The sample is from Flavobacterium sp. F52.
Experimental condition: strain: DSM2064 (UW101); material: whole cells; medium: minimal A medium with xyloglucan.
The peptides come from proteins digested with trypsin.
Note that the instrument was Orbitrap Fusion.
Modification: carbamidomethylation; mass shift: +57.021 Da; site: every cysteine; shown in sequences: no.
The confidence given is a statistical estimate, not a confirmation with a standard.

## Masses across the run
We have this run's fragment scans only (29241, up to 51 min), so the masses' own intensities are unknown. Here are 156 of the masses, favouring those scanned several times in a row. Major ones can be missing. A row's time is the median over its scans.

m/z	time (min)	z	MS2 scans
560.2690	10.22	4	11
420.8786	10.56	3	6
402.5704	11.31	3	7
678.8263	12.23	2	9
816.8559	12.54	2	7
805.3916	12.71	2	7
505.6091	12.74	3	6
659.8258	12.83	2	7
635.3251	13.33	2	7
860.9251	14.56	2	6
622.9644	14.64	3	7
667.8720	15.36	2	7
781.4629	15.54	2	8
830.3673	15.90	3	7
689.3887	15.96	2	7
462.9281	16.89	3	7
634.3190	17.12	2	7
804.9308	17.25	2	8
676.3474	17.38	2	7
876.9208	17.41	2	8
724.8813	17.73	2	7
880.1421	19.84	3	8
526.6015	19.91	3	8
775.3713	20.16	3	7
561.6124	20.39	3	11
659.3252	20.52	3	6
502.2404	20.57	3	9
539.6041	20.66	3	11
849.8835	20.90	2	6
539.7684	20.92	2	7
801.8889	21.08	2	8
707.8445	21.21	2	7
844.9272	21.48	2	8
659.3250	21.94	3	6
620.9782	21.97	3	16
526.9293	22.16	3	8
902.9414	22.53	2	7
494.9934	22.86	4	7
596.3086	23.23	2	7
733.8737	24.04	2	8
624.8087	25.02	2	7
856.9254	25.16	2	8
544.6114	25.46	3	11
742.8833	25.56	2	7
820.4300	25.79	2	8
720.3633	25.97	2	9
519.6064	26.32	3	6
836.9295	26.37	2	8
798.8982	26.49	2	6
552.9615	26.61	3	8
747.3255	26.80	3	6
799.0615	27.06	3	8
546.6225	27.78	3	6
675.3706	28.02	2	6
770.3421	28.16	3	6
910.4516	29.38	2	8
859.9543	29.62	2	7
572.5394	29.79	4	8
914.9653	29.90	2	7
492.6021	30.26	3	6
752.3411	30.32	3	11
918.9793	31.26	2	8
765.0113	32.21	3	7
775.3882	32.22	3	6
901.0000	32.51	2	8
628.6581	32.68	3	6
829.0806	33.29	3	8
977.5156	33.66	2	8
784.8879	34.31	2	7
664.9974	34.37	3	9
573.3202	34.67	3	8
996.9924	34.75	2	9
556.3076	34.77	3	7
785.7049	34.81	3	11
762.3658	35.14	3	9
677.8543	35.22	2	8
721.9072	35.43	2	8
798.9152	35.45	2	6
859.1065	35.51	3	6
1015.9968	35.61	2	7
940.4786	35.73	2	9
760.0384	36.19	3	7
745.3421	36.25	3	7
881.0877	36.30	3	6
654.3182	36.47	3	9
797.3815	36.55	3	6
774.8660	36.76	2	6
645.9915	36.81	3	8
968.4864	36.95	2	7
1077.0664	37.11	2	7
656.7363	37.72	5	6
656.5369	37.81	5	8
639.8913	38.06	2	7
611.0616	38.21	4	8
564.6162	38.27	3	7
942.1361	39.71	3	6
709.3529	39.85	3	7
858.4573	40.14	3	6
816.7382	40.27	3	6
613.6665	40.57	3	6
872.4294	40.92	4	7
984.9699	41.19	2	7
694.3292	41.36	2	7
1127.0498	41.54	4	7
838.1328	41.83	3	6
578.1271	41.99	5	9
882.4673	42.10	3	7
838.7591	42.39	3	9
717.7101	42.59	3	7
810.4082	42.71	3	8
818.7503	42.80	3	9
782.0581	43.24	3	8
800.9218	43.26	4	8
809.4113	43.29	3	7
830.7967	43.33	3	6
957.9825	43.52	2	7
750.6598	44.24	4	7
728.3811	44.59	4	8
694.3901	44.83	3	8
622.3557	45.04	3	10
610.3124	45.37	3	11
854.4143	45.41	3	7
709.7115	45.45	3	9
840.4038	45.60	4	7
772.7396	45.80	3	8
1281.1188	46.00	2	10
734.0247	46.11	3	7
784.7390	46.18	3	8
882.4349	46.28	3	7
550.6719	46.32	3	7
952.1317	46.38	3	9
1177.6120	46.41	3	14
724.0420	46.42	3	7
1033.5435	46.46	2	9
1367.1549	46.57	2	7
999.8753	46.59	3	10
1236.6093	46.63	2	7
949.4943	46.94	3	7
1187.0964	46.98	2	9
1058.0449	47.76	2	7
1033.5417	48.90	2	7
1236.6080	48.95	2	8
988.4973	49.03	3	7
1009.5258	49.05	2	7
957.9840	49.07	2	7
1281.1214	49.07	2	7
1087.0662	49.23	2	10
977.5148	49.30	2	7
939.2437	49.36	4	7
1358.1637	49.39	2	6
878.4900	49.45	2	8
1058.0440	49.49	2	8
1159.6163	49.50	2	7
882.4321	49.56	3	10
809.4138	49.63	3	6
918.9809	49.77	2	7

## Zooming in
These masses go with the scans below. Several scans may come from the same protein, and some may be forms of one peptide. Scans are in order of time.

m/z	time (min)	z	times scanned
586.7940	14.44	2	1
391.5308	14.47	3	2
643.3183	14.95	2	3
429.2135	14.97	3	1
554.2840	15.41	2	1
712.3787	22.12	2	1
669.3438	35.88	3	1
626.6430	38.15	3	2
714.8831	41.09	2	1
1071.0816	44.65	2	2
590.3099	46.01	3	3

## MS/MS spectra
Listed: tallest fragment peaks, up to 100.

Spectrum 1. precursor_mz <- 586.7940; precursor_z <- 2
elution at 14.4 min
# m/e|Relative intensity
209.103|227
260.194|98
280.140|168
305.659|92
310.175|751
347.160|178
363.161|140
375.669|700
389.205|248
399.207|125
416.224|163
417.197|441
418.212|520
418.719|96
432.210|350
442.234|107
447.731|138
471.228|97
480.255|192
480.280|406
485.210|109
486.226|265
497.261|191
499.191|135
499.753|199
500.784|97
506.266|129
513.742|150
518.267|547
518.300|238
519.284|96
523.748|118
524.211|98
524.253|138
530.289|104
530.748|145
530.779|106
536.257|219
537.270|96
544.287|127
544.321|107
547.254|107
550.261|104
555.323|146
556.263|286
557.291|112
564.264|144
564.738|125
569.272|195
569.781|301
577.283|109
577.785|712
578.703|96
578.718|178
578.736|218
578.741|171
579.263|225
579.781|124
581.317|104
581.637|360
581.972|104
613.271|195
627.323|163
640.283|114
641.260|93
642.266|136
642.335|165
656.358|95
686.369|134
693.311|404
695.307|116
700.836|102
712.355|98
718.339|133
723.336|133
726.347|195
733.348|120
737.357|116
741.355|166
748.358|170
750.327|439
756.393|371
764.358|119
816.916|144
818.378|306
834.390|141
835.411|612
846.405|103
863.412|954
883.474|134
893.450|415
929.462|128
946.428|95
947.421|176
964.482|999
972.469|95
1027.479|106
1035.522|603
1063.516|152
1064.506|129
Proposed peptide: HAAHFEGIYK (firm)
From: Bifunctional aspartokinase/homoserine dehydrogenase 1 (thrA_1, A0AAC9CX52, Flavobacterium anhuiense)
Fragment assignments:
* 209.103 = b_2
* 280.140 = b_3
* 310.175 = y_2
* 347.160 = b_6^2
* 375.669 = b_7^2
* 389.205 = a_4
* 417.197 = b_4
* 432.210 = b_8^2
* 480.280 = y_4
* 485.210 = int. AHFE
* 513.742 = b_9^2
* 518.267 = y_9^2
* 564.264 = b_5
* 577.785 = parent-H2O^2
* 693.311 = b_6
* 750.327 = b_7
* 756.393 = y_6
* 863.412 = b_8
* 893.450 = y_7
* 964.482 = y_8
* 1035.522 = y_9

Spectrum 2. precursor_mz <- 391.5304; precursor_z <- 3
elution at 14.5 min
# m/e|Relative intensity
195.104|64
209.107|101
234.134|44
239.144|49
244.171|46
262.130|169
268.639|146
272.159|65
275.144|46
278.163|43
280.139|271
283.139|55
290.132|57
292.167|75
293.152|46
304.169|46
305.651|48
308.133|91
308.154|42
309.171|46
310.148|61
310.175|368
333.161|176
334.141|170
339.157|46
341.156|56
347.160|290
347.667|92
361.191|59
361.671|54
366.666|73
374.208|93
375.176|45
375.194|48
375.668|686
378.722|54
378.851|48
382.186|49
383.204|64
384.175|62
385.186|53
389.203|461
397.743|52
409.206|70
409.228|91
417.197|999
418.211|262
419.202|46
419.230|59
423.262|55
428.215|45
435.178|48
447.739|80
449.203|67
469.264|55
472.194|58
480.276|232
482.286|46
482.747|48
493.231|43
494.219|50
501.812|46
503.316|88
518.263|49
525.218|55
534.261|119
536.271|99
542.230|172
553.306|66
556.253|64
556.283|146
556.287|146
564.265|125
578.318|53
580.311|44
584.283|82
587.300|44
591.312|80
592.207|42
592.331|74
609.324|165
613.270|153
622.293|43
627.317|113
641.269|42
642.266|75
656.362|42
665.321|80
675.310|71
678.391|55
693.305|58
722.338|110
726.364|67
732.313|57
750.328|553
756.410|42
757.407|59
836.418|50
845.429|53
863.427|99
The same neutral mass as scan 1, in a different charge state and at about the same time. Shared peaks include that scan's b_5, b_6, b_6^2, b_7, b_7^2, y_2, y_4 and y_9^2.
Proposed peptide: HAAHFEGIYK (firm)
From: Bifunctional aspartokinase/homoserine dehydrogenase 1 (thrA_1, A0AAC9CX52, Flavobacterium anhuiense)
Fragment assignments:
* 262.130 = b_3-H2O
* 280.139 = b_3
* 293.152 = y_2-NH3
* 310.175 = y_2
* 334.141 = int. FEG
* 347.160 = b_6^2
* 366.666 = b_7-H2O^2
* 375.668 = b_7^2
* 389.203 = a_4
* 417.197 = b_4
* 423.262 = y_3
* 480.276 = y_4
* 482.747 = y_8^2
* 518.263 = y_9^2
* 536.271 = a_5
* 564.265 = b_5
* 591.312 = y_5-H2O
* 609.324 = y_5
* 693.305 = b_6
* 722.338 = a_7
* 732.313 = b_7-H2O
* 750.328 = b_7

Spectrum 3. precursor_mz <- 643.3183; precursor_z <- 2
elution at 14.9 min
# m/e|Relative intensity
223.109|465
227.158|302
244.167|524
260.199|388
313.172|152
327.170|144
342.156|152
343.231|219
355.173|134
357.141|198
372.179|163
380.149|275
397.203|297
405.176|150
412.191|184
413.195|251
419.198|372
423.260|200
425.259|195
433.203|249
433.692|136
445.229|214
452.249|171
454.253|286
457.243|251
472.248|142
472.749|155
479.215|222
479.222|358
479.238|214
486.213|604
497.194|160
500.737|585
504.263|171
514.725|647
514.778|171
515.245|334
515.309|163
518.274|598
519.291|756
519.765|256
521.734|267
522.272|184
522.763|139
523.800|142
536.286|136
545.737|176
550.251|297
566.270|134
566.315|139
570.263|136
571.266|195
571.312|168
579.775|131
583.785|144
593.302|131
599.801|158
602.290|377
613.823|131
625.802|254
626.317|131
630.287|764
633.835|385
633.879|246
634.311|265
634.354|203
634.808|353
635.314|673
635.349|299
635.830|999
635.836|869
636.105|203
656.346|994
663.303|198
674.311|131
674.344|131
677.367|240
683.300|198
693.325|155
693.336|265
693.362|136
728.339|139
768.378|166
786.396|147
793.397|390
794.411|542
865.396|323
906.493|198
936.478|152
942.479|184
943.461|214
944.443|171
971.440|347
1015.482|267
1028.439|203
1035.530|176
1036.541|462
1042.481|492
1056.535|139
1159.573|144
Proposed peptide: SYELHHGFAPK (firm)
Fragment assignments:
* 223.109 = a_2
* 244.167 = y_2
* 342.156 = int. HGF
* 380.149 = b_3
* 397.203 = y_7^2
* 445.229 = int. LHHG
* 479.215 = int. HHGF
* 486.213 = b_8^2
* 518.274 = y_9^2
* 519.291 = y_5
* 521.734 = b_9^2
* 570.263 = b_10^2
* 599.801 = y_10^2
* 602.290 = a_5
* 630.287 = b_5
* 634.311 = parent-H2O^2
* 634.808 = parent-NH3^2
* 656.346 = y_6
* 793.397 = y_7
* 906.493 = y_8
* 971.440 = b_8
* 1035.530 = y_9
* 1042.481 = b_9

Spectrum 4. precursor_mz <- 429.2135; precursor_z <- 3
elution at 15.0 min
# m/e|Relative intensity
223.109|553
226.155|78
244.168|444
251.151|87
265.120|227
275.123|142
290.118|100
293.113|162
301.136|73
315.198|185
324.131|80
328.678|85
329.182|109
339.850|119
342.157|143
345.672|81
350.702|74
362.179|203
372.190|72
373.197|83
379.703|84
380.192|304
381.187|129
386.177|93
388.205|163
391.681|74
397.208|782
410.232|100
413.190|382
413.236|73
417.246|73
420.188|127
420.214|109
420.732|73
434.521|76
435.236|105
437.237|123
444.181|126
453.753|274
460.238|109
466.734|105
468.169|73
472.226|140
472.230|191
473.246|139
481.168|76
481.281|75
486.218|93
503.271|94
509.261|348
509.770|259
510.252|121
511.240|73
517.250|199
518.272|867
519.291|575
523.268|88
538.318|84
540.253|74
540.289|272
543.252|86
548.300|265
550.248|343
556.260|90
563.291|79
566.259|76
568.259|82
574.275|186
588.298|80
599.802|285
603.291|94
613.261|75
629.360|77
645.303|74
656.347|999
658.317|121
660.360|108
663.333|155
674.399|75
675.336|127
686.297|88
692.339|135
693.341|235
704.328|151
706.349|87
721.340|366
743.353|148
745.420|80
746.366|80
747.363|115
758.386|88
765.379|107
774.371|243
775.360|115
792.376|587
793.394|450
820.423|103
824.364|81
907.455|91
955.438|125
The same neutral mass as scan 3, in a different charge state and at about the same time. The peaks in common include scan 3's b_8^2, y_2, y_5, y_6, y_7^2, y_9^2 and y_10^2.
Proposed peptide: SYELHHGFAPK (firm)
Fragment assignments:
* 223.109 = a_2
* 226.155 = y_2-H2O
* 244.168 = y_2
* 315.198 = y_3
* 328.678 = y_6^2
* 342.157 = int. HGF
* 362.179 = int. ELH-H2O
* 380.192 = int. ELH
* 397.208 = y_7^2
* 413.190 = int. HGFA
* 453.753 = y_8^2
* 486.218 = b_8^2
* 509.261 = y_9-H2O^2
* 517.250 = int. ELHH
* 518.272 = y_9^2
* 519.291 = y_5
* 543.252 = int. YELH
* 599.802 = y_10^2
* 656.347 = y_6
* 824.364 = b_7

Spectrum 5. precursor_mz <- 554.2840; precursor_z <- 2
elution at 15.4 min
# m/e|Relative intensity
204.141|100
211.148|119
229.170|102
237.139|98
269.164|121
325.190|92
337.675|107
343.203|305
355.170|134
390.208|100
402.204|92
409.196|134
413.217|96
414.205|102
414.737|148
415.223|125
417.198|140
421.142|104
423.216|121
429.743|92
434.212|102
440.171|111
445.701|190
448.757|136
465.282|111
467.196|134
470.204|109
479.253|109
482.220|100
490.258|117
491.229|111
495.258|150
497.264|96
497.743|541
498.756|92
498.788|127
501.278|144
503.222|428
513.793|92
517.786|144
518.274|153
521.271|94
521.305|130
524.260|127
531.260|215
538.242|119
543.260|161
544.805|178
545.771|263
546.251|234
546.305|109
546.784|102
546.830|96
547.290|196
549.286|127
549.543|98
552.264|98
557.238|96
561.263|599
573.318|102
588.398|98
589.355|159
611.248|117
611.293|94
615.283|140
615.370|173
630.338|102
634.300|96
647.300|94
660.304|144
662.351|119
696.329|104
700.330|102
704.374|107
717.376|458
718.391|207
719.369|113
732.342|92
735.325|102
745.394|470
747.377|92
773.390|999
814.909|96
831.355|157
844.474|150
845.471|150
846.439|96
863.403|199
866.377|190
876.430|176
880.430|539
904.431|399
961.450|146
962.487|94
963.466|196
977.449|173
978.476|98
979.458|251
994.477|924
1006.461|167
Proposed peptide: LNYRPEMGK (firm)
Fragment assignments:
* 434.212 = int. NYR
* 497.743 = y_8^2
* 543.260 = y_5-H2O
* 545.771 = parent-NH3^2
* 547.290 = b_4
* 561.263 = y_5
* 717.376 = y_6
* 745.394 = a_6
* 773.390 = b_6
* 863.403 = y_7-NH3
* 876.430 = a_7
* 880.430 = y_7
* 904.431 = b_7
* 961.450 = b_8
* 977.449 = y_8-NH3
* 994.477 = y_8

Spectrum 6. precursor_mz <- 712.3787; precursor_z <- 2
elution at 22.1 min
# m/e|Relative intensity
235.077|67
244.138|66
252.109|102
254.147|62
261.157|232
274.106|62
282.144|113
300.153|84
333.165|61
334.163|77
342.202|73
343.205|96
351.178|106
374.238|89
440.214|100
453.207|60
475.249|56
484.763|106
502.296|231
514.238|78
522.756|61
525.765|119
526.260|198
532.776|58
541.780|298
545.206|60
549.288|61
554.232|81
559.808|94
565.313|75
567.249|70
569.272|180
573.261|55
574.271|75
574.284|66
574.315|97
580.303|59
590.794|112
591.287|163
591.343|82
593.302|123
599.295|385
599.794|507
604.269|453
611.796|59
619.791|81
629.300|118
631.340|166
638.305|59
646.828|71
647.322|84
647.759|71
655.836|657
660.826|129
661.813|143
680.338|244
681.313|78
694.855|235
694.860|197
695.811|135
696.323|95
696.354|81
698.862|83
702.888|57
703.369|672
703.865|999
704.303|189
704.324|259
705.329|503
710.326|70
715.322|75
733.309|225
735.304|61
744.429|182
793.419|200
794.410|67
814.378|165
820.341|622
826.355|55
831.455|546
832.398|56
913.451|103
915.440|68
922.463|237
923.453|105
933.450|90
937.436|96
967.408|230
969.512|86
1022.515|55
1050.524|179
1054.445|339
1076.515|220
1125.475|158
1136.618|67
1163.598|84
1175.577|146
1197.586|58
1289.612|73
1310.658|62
Proposed peptide: ILDNHSLEQLNK (firm)
From: DinB superfamily protein (BB050_01822, A0AAC9D1F6, Flavobacterium anhuiense)
Fragment assignments:
* 261.157 = y_2
* 342.202 = b_3
* 374.238 = y_3
* 484.763 = y_8^2
* 502.296 = y_4
* 525.765 = b_9^2
* 532.776 = y_9-H2O^2
* 541.780 = y_9^2
* 590.794 = y_10-NH3^2
* 593.302 = b_5
* 599.295 = y_10^2
* 599.794 = y_10^2+i
* 631.340 = y_5
* 646.828 = y_11-H2O^2
* 647.322 = y_11-NH3^2
* 655.836 = y_11^2
* 680.338 = b_6
* 703.369 = parent-H2O^2
* 703.865 = parent-NH3^2
* 744.429 = y_6
* 793.419 = b_7
* 831.455 = y_7
* 922.463 = b_8
* 1050.524 = b_9
* 1163.598 = b_10
* 1197.586 = y_10
* 1310.658 = y_11

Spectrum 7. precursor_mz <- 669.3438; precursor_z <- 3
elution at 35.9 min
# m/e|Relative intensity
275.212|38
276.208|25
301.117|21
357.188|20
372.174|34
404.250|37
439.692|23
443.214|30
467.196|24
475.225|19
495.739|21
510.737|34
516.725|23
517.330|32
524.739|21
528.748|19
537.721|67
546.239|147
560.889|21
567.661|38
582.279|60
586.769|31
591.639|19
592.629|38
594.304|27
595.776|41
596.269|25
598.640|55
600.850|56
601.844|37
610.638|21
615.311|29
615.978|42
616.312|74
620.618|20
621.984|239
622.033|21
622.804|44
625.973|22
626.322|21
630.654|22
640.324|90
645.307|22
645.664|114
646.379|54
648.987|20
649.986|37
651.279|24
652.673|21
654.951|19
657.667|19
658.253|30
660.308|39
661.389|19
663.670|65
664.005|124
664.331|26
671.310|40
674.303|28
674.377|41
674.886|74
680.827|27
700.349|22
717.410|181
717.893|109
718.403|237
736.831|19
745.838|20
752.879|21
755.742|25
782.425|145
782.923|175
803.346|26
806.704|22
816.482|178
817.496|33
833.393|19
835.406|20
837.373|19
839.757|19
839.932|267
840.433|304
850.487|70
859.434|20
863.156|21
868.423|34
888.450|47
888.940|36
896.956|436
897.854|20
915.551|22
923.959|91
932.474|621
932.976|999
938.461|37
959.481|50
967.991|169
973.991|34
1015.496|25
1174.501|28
Proposed peptide: AAANDESFREVVAEIEKK (firm)
From: Bifunctional aspartokinase/homoserine dehydrogenase 1 (thrA_1, A0AAC9CX52, Flavobacterium anhuiense)
Fragment assignments:
* 372.174 = int. EIE
* 404.250 = y_3
* 443.214 = int. AEIE
* 517.330 = y_4
* 537.721 = b_10-NH3^2
* 546.239 = b_10^2
* 586.769 = b_11-H2O^2
* 595.776 = b_11^2
* 600.850 = y_10^2
* 621.984 = y_16^3
* 645.307 = b_12^2
* 645.664 = y_17^3
* 646.379 = y_5
* 663.670 = parent-NH3^3
* 664.005 = parent-NH3^3+i
* 674.377 = y_11^2
* 680.827 = b_13^2
* 717.410 = y_6
* 717.893 = y_12^2
* 736.831 = b_14-NH3^2
* 782.425 = y_13^2
* 782.923 = y_13^2+i
* 816.482 = y_7
* 839.932 = y_14^2
* 840.433 = y_14^2+i
* 888.450 = y_15-NH3^2
* 896.956 = y_15^2
* 915.551 = y_8
* 923.959 = y_16-NH3^2
* 932.474 = y_16^2
* 932.976 = y_16^2+i
* 959.481 = y_17-NH3^2
* 967.991 = y_17^2

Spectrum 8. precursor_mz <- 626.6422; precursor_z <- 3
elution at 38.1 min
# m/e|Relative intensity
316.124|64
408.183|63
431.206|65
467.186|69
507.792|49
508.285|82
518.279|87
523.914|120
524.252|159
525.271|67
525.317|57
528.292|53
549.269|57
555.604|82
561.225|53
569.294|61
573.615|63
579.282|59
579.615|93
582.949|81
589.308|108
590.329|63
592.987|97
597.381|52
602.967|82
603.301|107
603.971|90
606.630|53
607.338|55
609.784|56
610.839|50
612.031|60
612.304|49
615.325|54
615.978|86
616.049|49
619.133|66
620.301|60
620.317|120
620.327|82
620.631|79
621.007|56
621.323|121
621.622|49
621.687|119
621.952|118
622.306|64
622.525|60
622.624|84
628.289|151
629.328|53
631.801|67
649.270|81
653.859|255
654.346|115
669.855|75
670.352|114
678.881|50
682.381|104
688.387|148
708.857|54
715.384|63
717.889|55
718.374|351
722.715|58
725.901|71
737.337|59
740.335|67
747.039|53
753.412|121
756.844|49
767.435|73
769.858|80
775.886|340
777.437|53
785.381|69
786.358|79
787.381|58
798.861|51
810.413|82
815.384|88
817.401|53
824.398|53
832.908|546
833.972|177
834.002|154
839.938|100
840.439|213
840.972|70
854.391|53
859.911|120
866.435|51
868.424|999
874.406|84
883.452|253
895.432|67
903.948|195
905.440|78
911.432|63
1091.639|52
Compared with scan 7, the neutral mass is about 128.10 Da lighter. Shifted by that mass, divided by the ion's charge: that scan's y_5 to 518.279 (y_4 here), y_6 to 589.308 (y_5 here), y_7 to 688.387 (y_6 here), y_13^2 to 718.374 (y_12^2 here), y_14^2 to 775.886 (y_13^2 here).
Proposed peptide: AAANDESFREVVAEIEK (firm)
From: Bifunctional aspartokinase/homoserine dehydrogenase 1 (thrA_1, A0AAC9CX52, Flavobacterium anhuiense)
Fragment assignments:
* 518.279 = y_4
* 528.292 = y_9-NH3^2
* 555.604 = y_14^3
* 589.308 = y_5
* 602.967 = y_16^3
* 603.301 = y_16^3+i
* 620.631 = parent-H2O^3
* 653.859 = y_11^2
* 688.387 = y_6
* 718.374 = y_12^2
* 775.886 = y_13^2
* 824.398 = y_14-NH3^2
* 832.908 = y_14^2
* 859.911 = y_15-NH3^2
* 868.424 = y_15^2
* 895.432 = y_16-NH3^2
* 903.948 = y_16^2

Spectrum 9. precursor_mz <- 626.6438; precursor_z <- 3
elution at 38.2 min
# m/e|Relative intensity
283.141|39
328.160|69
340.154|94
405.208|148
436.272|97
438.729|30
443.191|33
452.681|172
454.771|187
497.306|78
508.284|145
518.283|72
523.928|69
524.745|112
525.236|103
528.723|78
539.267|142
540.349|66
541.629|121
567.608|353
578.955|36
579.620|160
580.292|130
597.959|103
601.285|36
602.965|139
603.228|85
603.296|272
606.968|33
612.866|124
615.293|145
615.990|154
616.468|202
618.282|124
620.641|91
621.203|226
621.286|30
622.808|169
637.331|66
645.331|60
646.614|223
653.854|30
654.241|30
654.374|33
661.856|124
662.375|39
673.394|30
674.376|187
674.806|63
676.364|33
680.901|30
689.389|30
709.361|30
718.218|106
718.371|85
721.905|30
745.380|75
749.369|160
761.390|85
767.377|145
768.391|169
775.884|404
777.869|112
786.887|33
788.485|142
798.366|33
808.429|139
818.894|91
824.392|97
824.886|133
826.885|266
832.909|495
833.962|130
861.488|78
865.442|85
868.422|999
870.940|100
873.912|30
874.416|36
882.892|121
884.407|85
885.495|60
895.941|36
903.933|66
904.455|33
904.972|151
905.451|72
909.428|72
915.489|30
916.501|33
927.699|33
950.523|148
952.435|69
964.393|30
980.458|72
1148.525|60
The same precursor as scan 8 and at about the same time. Shared peaks include that scan's y_4, y_11^2, y_12^2, y_13^2, y_14^2, y_15^2, y_16^2 and y_16^3.
Proposed peptide: AAANDESFREVVAEIEK (firm)
From: Bifunctional aspartokinase/homoserine dehydrogenase 1 (thrA_1, A0AAC9CX52, Flavobacterium anhuiense)
Fragment assignments:
* 328.160 = b_4
* 443.191 = b_5
* 518.283 = y_4
* 602.965 = y_16^3
* 603.296 = y_16^3+i
* 620.641 = parent-H2O^3
* 645.331 = y_11-NH3^2
* 653.854 = y_11^2
* 709.361 = y_12-H2O^2
* 718.371 = y_12^2
* 767.377 = y_13-NH3^2
* 775.884 = y_13^2
* 824.392 = y_14-NH3^2
* 832.909 = y_14^2
* 868.422 = y_15^2
* 903.933 = y_16^2
* 916.501 = y_8

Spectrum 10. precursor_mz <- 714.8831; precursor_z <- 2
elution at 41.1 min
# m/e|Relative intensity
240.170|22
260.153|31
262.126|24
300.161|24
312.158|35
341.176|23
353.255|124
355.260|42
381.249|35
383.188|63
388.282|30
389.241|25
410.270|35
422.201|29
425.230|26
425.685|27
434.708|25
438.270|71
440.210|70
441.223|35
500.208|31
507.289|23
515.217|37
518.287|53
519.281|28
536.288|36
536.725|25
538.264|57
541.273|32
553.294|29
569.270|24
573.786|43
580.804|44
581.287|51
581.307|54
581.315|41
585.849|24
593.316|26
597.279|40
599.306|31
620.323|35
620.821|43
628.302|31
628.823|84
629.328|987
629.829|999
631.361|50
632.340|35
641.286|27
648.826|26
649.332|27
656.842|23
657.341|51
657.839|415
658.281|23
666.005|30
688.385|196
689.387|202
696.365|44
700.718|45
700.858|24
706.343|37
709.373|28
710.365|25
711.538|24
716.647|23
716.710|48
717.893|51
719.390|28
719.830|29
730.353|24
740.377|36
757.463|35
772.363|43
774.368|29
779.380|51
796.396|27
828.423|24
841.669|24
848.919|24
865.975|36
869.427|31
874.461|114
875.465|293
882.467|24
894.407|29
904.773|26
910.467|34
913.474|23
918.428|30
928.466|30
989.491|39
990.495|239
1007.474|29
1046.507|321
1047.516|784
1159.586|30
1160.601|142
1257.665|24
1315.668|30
Proposed peptide: no confident match
Part of the spectrum fits: LGPIGDWGLEIEK/2 at m/z 713.88, with b_4 381.249, y_3 389.241, b_5 438.270, b_6 553.294, y_5 631.361, y_6 688.385, b_8 796.396, y_7 874.461, y_8 989.491

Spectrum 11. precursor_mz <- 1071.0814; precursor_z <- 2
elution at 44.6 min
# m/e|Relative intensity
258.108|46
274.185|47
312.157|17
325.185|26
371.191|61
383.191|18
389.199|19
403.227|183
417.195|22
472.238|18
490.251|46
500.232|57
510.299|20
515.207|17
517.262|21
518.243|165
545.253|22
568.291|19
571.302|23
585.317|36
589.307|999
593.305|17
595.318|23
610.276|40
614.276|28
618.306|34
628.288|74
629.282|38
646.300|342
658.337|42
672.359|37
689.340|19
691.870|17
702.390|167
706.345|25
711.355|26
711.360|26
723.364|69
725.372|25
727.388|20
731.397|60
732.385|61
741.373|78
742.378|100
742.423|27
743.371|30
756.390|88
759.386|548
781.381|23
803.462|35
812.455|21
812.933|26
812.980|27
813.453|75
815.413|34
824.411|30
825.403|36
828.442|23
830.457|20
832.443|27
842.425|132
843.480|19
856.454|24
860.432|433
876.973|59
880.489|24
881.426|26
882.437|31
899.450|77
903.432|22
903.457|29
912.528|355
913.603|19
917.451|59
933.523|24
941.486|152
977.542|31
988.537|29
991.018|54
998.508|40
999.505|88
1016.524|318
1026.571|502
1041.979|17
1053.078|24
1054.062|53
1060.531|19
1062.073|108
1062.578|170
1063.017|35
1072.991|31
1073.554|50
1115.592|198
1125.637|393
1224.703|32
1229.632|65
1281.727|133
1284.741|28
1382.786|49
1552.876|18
Proposed peptide: TSSLEQLTGVVNPLIWEVR (firm)
Fragment assignments:
* 258.108 = b_3-H2O
* 274.185 = y_2
* 325.185 = int. NPL
* 371.191 = b_4-H2O
* 389.199 = b_4
* 403.227 = y_3
* 417.195 = int. SSLE
* 472.238 = int. EQLT
* 490.251 = a_5
* 500.232 = b_5-H2O
* 518.243 = b_5
* 571.302 = y_4-H2O
* 589.307 = y_4
* 618.306 = a_6
* 628.288 = b_6-H2O
* 629.282 = b_6-NH3
* 646.300 = b_6
* 702.390 = y_5
* 741.373 = b_7-H2O
* 759.386 = b_7
* 803.462 = y_14-H2O^2
* 812.455 = y_14^2
* 832.443 = a_8
* 842.425 = b_8-H2O
* 860.432 = b_8
* 876.973 = y_15^2
* 899.450 = b_9-H2O
* 912.528 = y_7
* 917.451 = b_9
* 933.523 = y_16^2
* 998.508 = b_10-H2O
* 999.505 = b_10-NH3
* 1016.524 = b_10
* 1026.571 = y_8
* 1062.073 = parent-H2O^2
* 1062.578 = parent-NH3^2
* 1115.592 = b_11
* 1125.637 = y_9
* 1224.703 = y_10
* 1229.632 = b_12
* 1281.727 = y_11
* 1382.786 = y_12

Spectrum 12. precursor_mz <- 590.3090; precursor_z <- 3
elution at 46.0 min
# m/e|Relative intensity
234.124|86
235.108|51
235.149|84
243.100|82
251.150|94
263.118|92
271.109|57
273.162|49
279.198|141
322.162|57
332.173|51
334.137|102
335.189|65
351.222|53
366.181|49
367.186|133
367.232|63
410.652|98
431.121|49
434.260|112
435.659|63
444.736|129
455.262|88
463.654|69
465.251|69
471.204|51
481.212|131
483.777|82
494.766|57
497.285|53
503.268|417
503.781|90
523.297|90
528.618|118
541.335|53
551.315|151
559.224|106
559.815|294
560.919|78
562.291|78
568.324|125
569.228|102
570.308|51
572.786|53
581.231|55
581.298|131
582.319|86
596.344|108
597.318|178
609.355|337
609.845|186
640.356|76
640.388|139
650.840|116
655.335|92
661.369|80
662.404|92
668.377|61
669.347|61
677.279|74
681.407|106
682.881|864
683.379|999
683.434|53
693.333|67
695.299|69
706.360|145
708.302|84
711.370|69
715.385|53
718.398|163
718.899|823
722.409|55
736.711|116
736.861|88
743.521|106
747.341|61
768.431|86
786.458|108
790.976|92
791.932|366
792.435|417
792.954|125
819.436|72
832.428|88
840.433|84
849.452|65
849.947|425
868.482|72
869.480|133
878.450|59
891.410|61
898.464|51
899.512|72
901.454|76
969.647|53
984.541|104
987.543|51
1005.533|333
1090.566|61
Proposed peptide: ADFAFVLHALSYLSSK (firm)
Fragment assignments:
* 334.137 = b_3
* 366.181 = int. FAF
* 434.260 = y_4
* 465.251 = int. FAFV
* 494.766 = y_9-NH3^2
* 497.285 = int. FVLH
* 503.268 = y_9^2
* 559.815 = y_10^2
* 597.318 = y_5
* 609.355 = y_11^2
* 682.881 = y_12^2
* 683.379 = y_12^2+i
* 718.398 = y_13^2
* 791.932 = y_14^2
* 792.435 = y_14^2+i
* 840.433 = y_15-H2O^2
* 849.452 = y_15^2
* 868.482 = y_8
* 901.454 = b_8
* 987.543 = y_9-H2O
* 1005.533 = y_9

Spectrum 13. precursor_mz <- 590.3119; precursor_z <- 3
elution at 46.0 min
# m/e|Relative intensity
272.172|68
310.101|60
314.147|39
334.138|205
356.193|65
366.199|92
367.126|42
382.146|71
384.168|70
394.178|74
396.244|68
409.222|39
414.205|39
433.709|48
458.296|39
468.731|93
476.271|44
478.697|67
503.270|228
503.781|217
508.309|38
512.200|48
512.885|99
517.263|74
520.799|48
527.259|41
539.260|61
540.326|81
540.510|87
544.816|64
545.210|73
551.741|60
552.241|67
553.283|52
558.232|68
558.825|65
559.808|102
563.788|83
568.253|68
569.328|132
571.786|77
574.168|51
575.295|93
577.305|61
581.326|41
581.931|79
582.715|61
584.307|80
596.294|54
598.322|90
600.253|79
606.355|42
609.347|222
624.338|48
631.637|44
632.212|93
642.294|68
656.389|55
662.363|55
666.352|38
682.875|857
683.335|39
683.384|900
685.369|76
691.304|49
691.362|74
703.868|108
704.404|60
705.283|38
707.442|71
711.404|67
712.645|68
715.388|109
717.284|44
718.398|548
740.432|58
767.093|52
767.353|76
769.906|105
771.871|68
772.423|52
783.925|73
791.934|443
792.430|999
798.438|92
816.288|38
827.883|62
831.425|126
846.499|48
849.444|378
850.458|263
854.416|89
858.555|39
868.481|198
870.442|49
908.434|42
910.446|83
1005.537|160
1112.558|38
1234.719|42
The same precursor as scan 12 and at about the same time. Recurring here: that scan's y_9, y_9^2, y_10^2, y_11^2, y_12^2, y_13^2, y_14^2 and y_15^2.
Proposed peptide: ADFAFVLHALSYLSSK (firm)
Fragment assignments:
* 334.138 = b_3
* 503.270 = y_9^2
* 552.241 = b_5
* 559.808 = y_10^2
* 584.307 = parent-H2O^3
* 609.347 = y_11^2
* 666.352 = y_6-H2O
* 682.875 = y_12^2
* 718.398 = y_13^2
* 791.934 = y_14^2
* 849.444 = y_15^2
* 850.458 = y_8-H2O
* 868.481 = y_8
* 1005.537 = y_9

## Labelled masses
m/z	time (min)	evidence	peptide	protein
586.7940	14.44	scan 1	HAAHFEGIYK	Bifunctional aspartokinase/homoserine dehydrogenase 1 (A0AAC9CX52)
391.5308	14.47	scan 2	HAAHFEGIYK	Bifunctional aspartokinase/homoserine dehydrogenase 1 (A0AAC9CX52)
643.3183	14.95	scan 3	SYELHHGFAPK	-
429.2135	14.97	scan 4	SYELHHGFAPK	-
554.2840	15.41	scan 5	LNYRPEMGK	-
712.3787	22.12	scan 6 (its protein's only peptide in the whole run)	ILDNHSLEQLNK	DinB superfamily protein (A0AAC9D1F6) (rests on one peptide)
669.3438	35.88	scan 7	AAANDESFREVVAEIEKK	Bifunctional aspartokinase/homoserine dehydrogenase 1 (A0AAC9CX52)
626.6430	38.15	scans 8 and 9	AAANDESFREVVAEIEK	Bifunctional aspartokinase/homoserine dehydrogenase 1 (A0AAC9CX52)
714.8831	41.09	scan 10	not assigned	-
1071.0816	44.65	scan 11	TSSLEQLTGVVNPLIWEVR	-
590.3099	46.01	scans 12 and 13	ADFAFVLHALSYLSSK	-

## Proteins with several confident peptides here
- Scans 1, 2, 7, 8 and 9: 3 peptides of Bifunctional aspartokinase/homoserine dehydrogenase 1 (thrA_1, A0AAC9CX52, Flavobacterium anhuiense). These scans cover residues 54-71 and 725-734 of its 815 residues.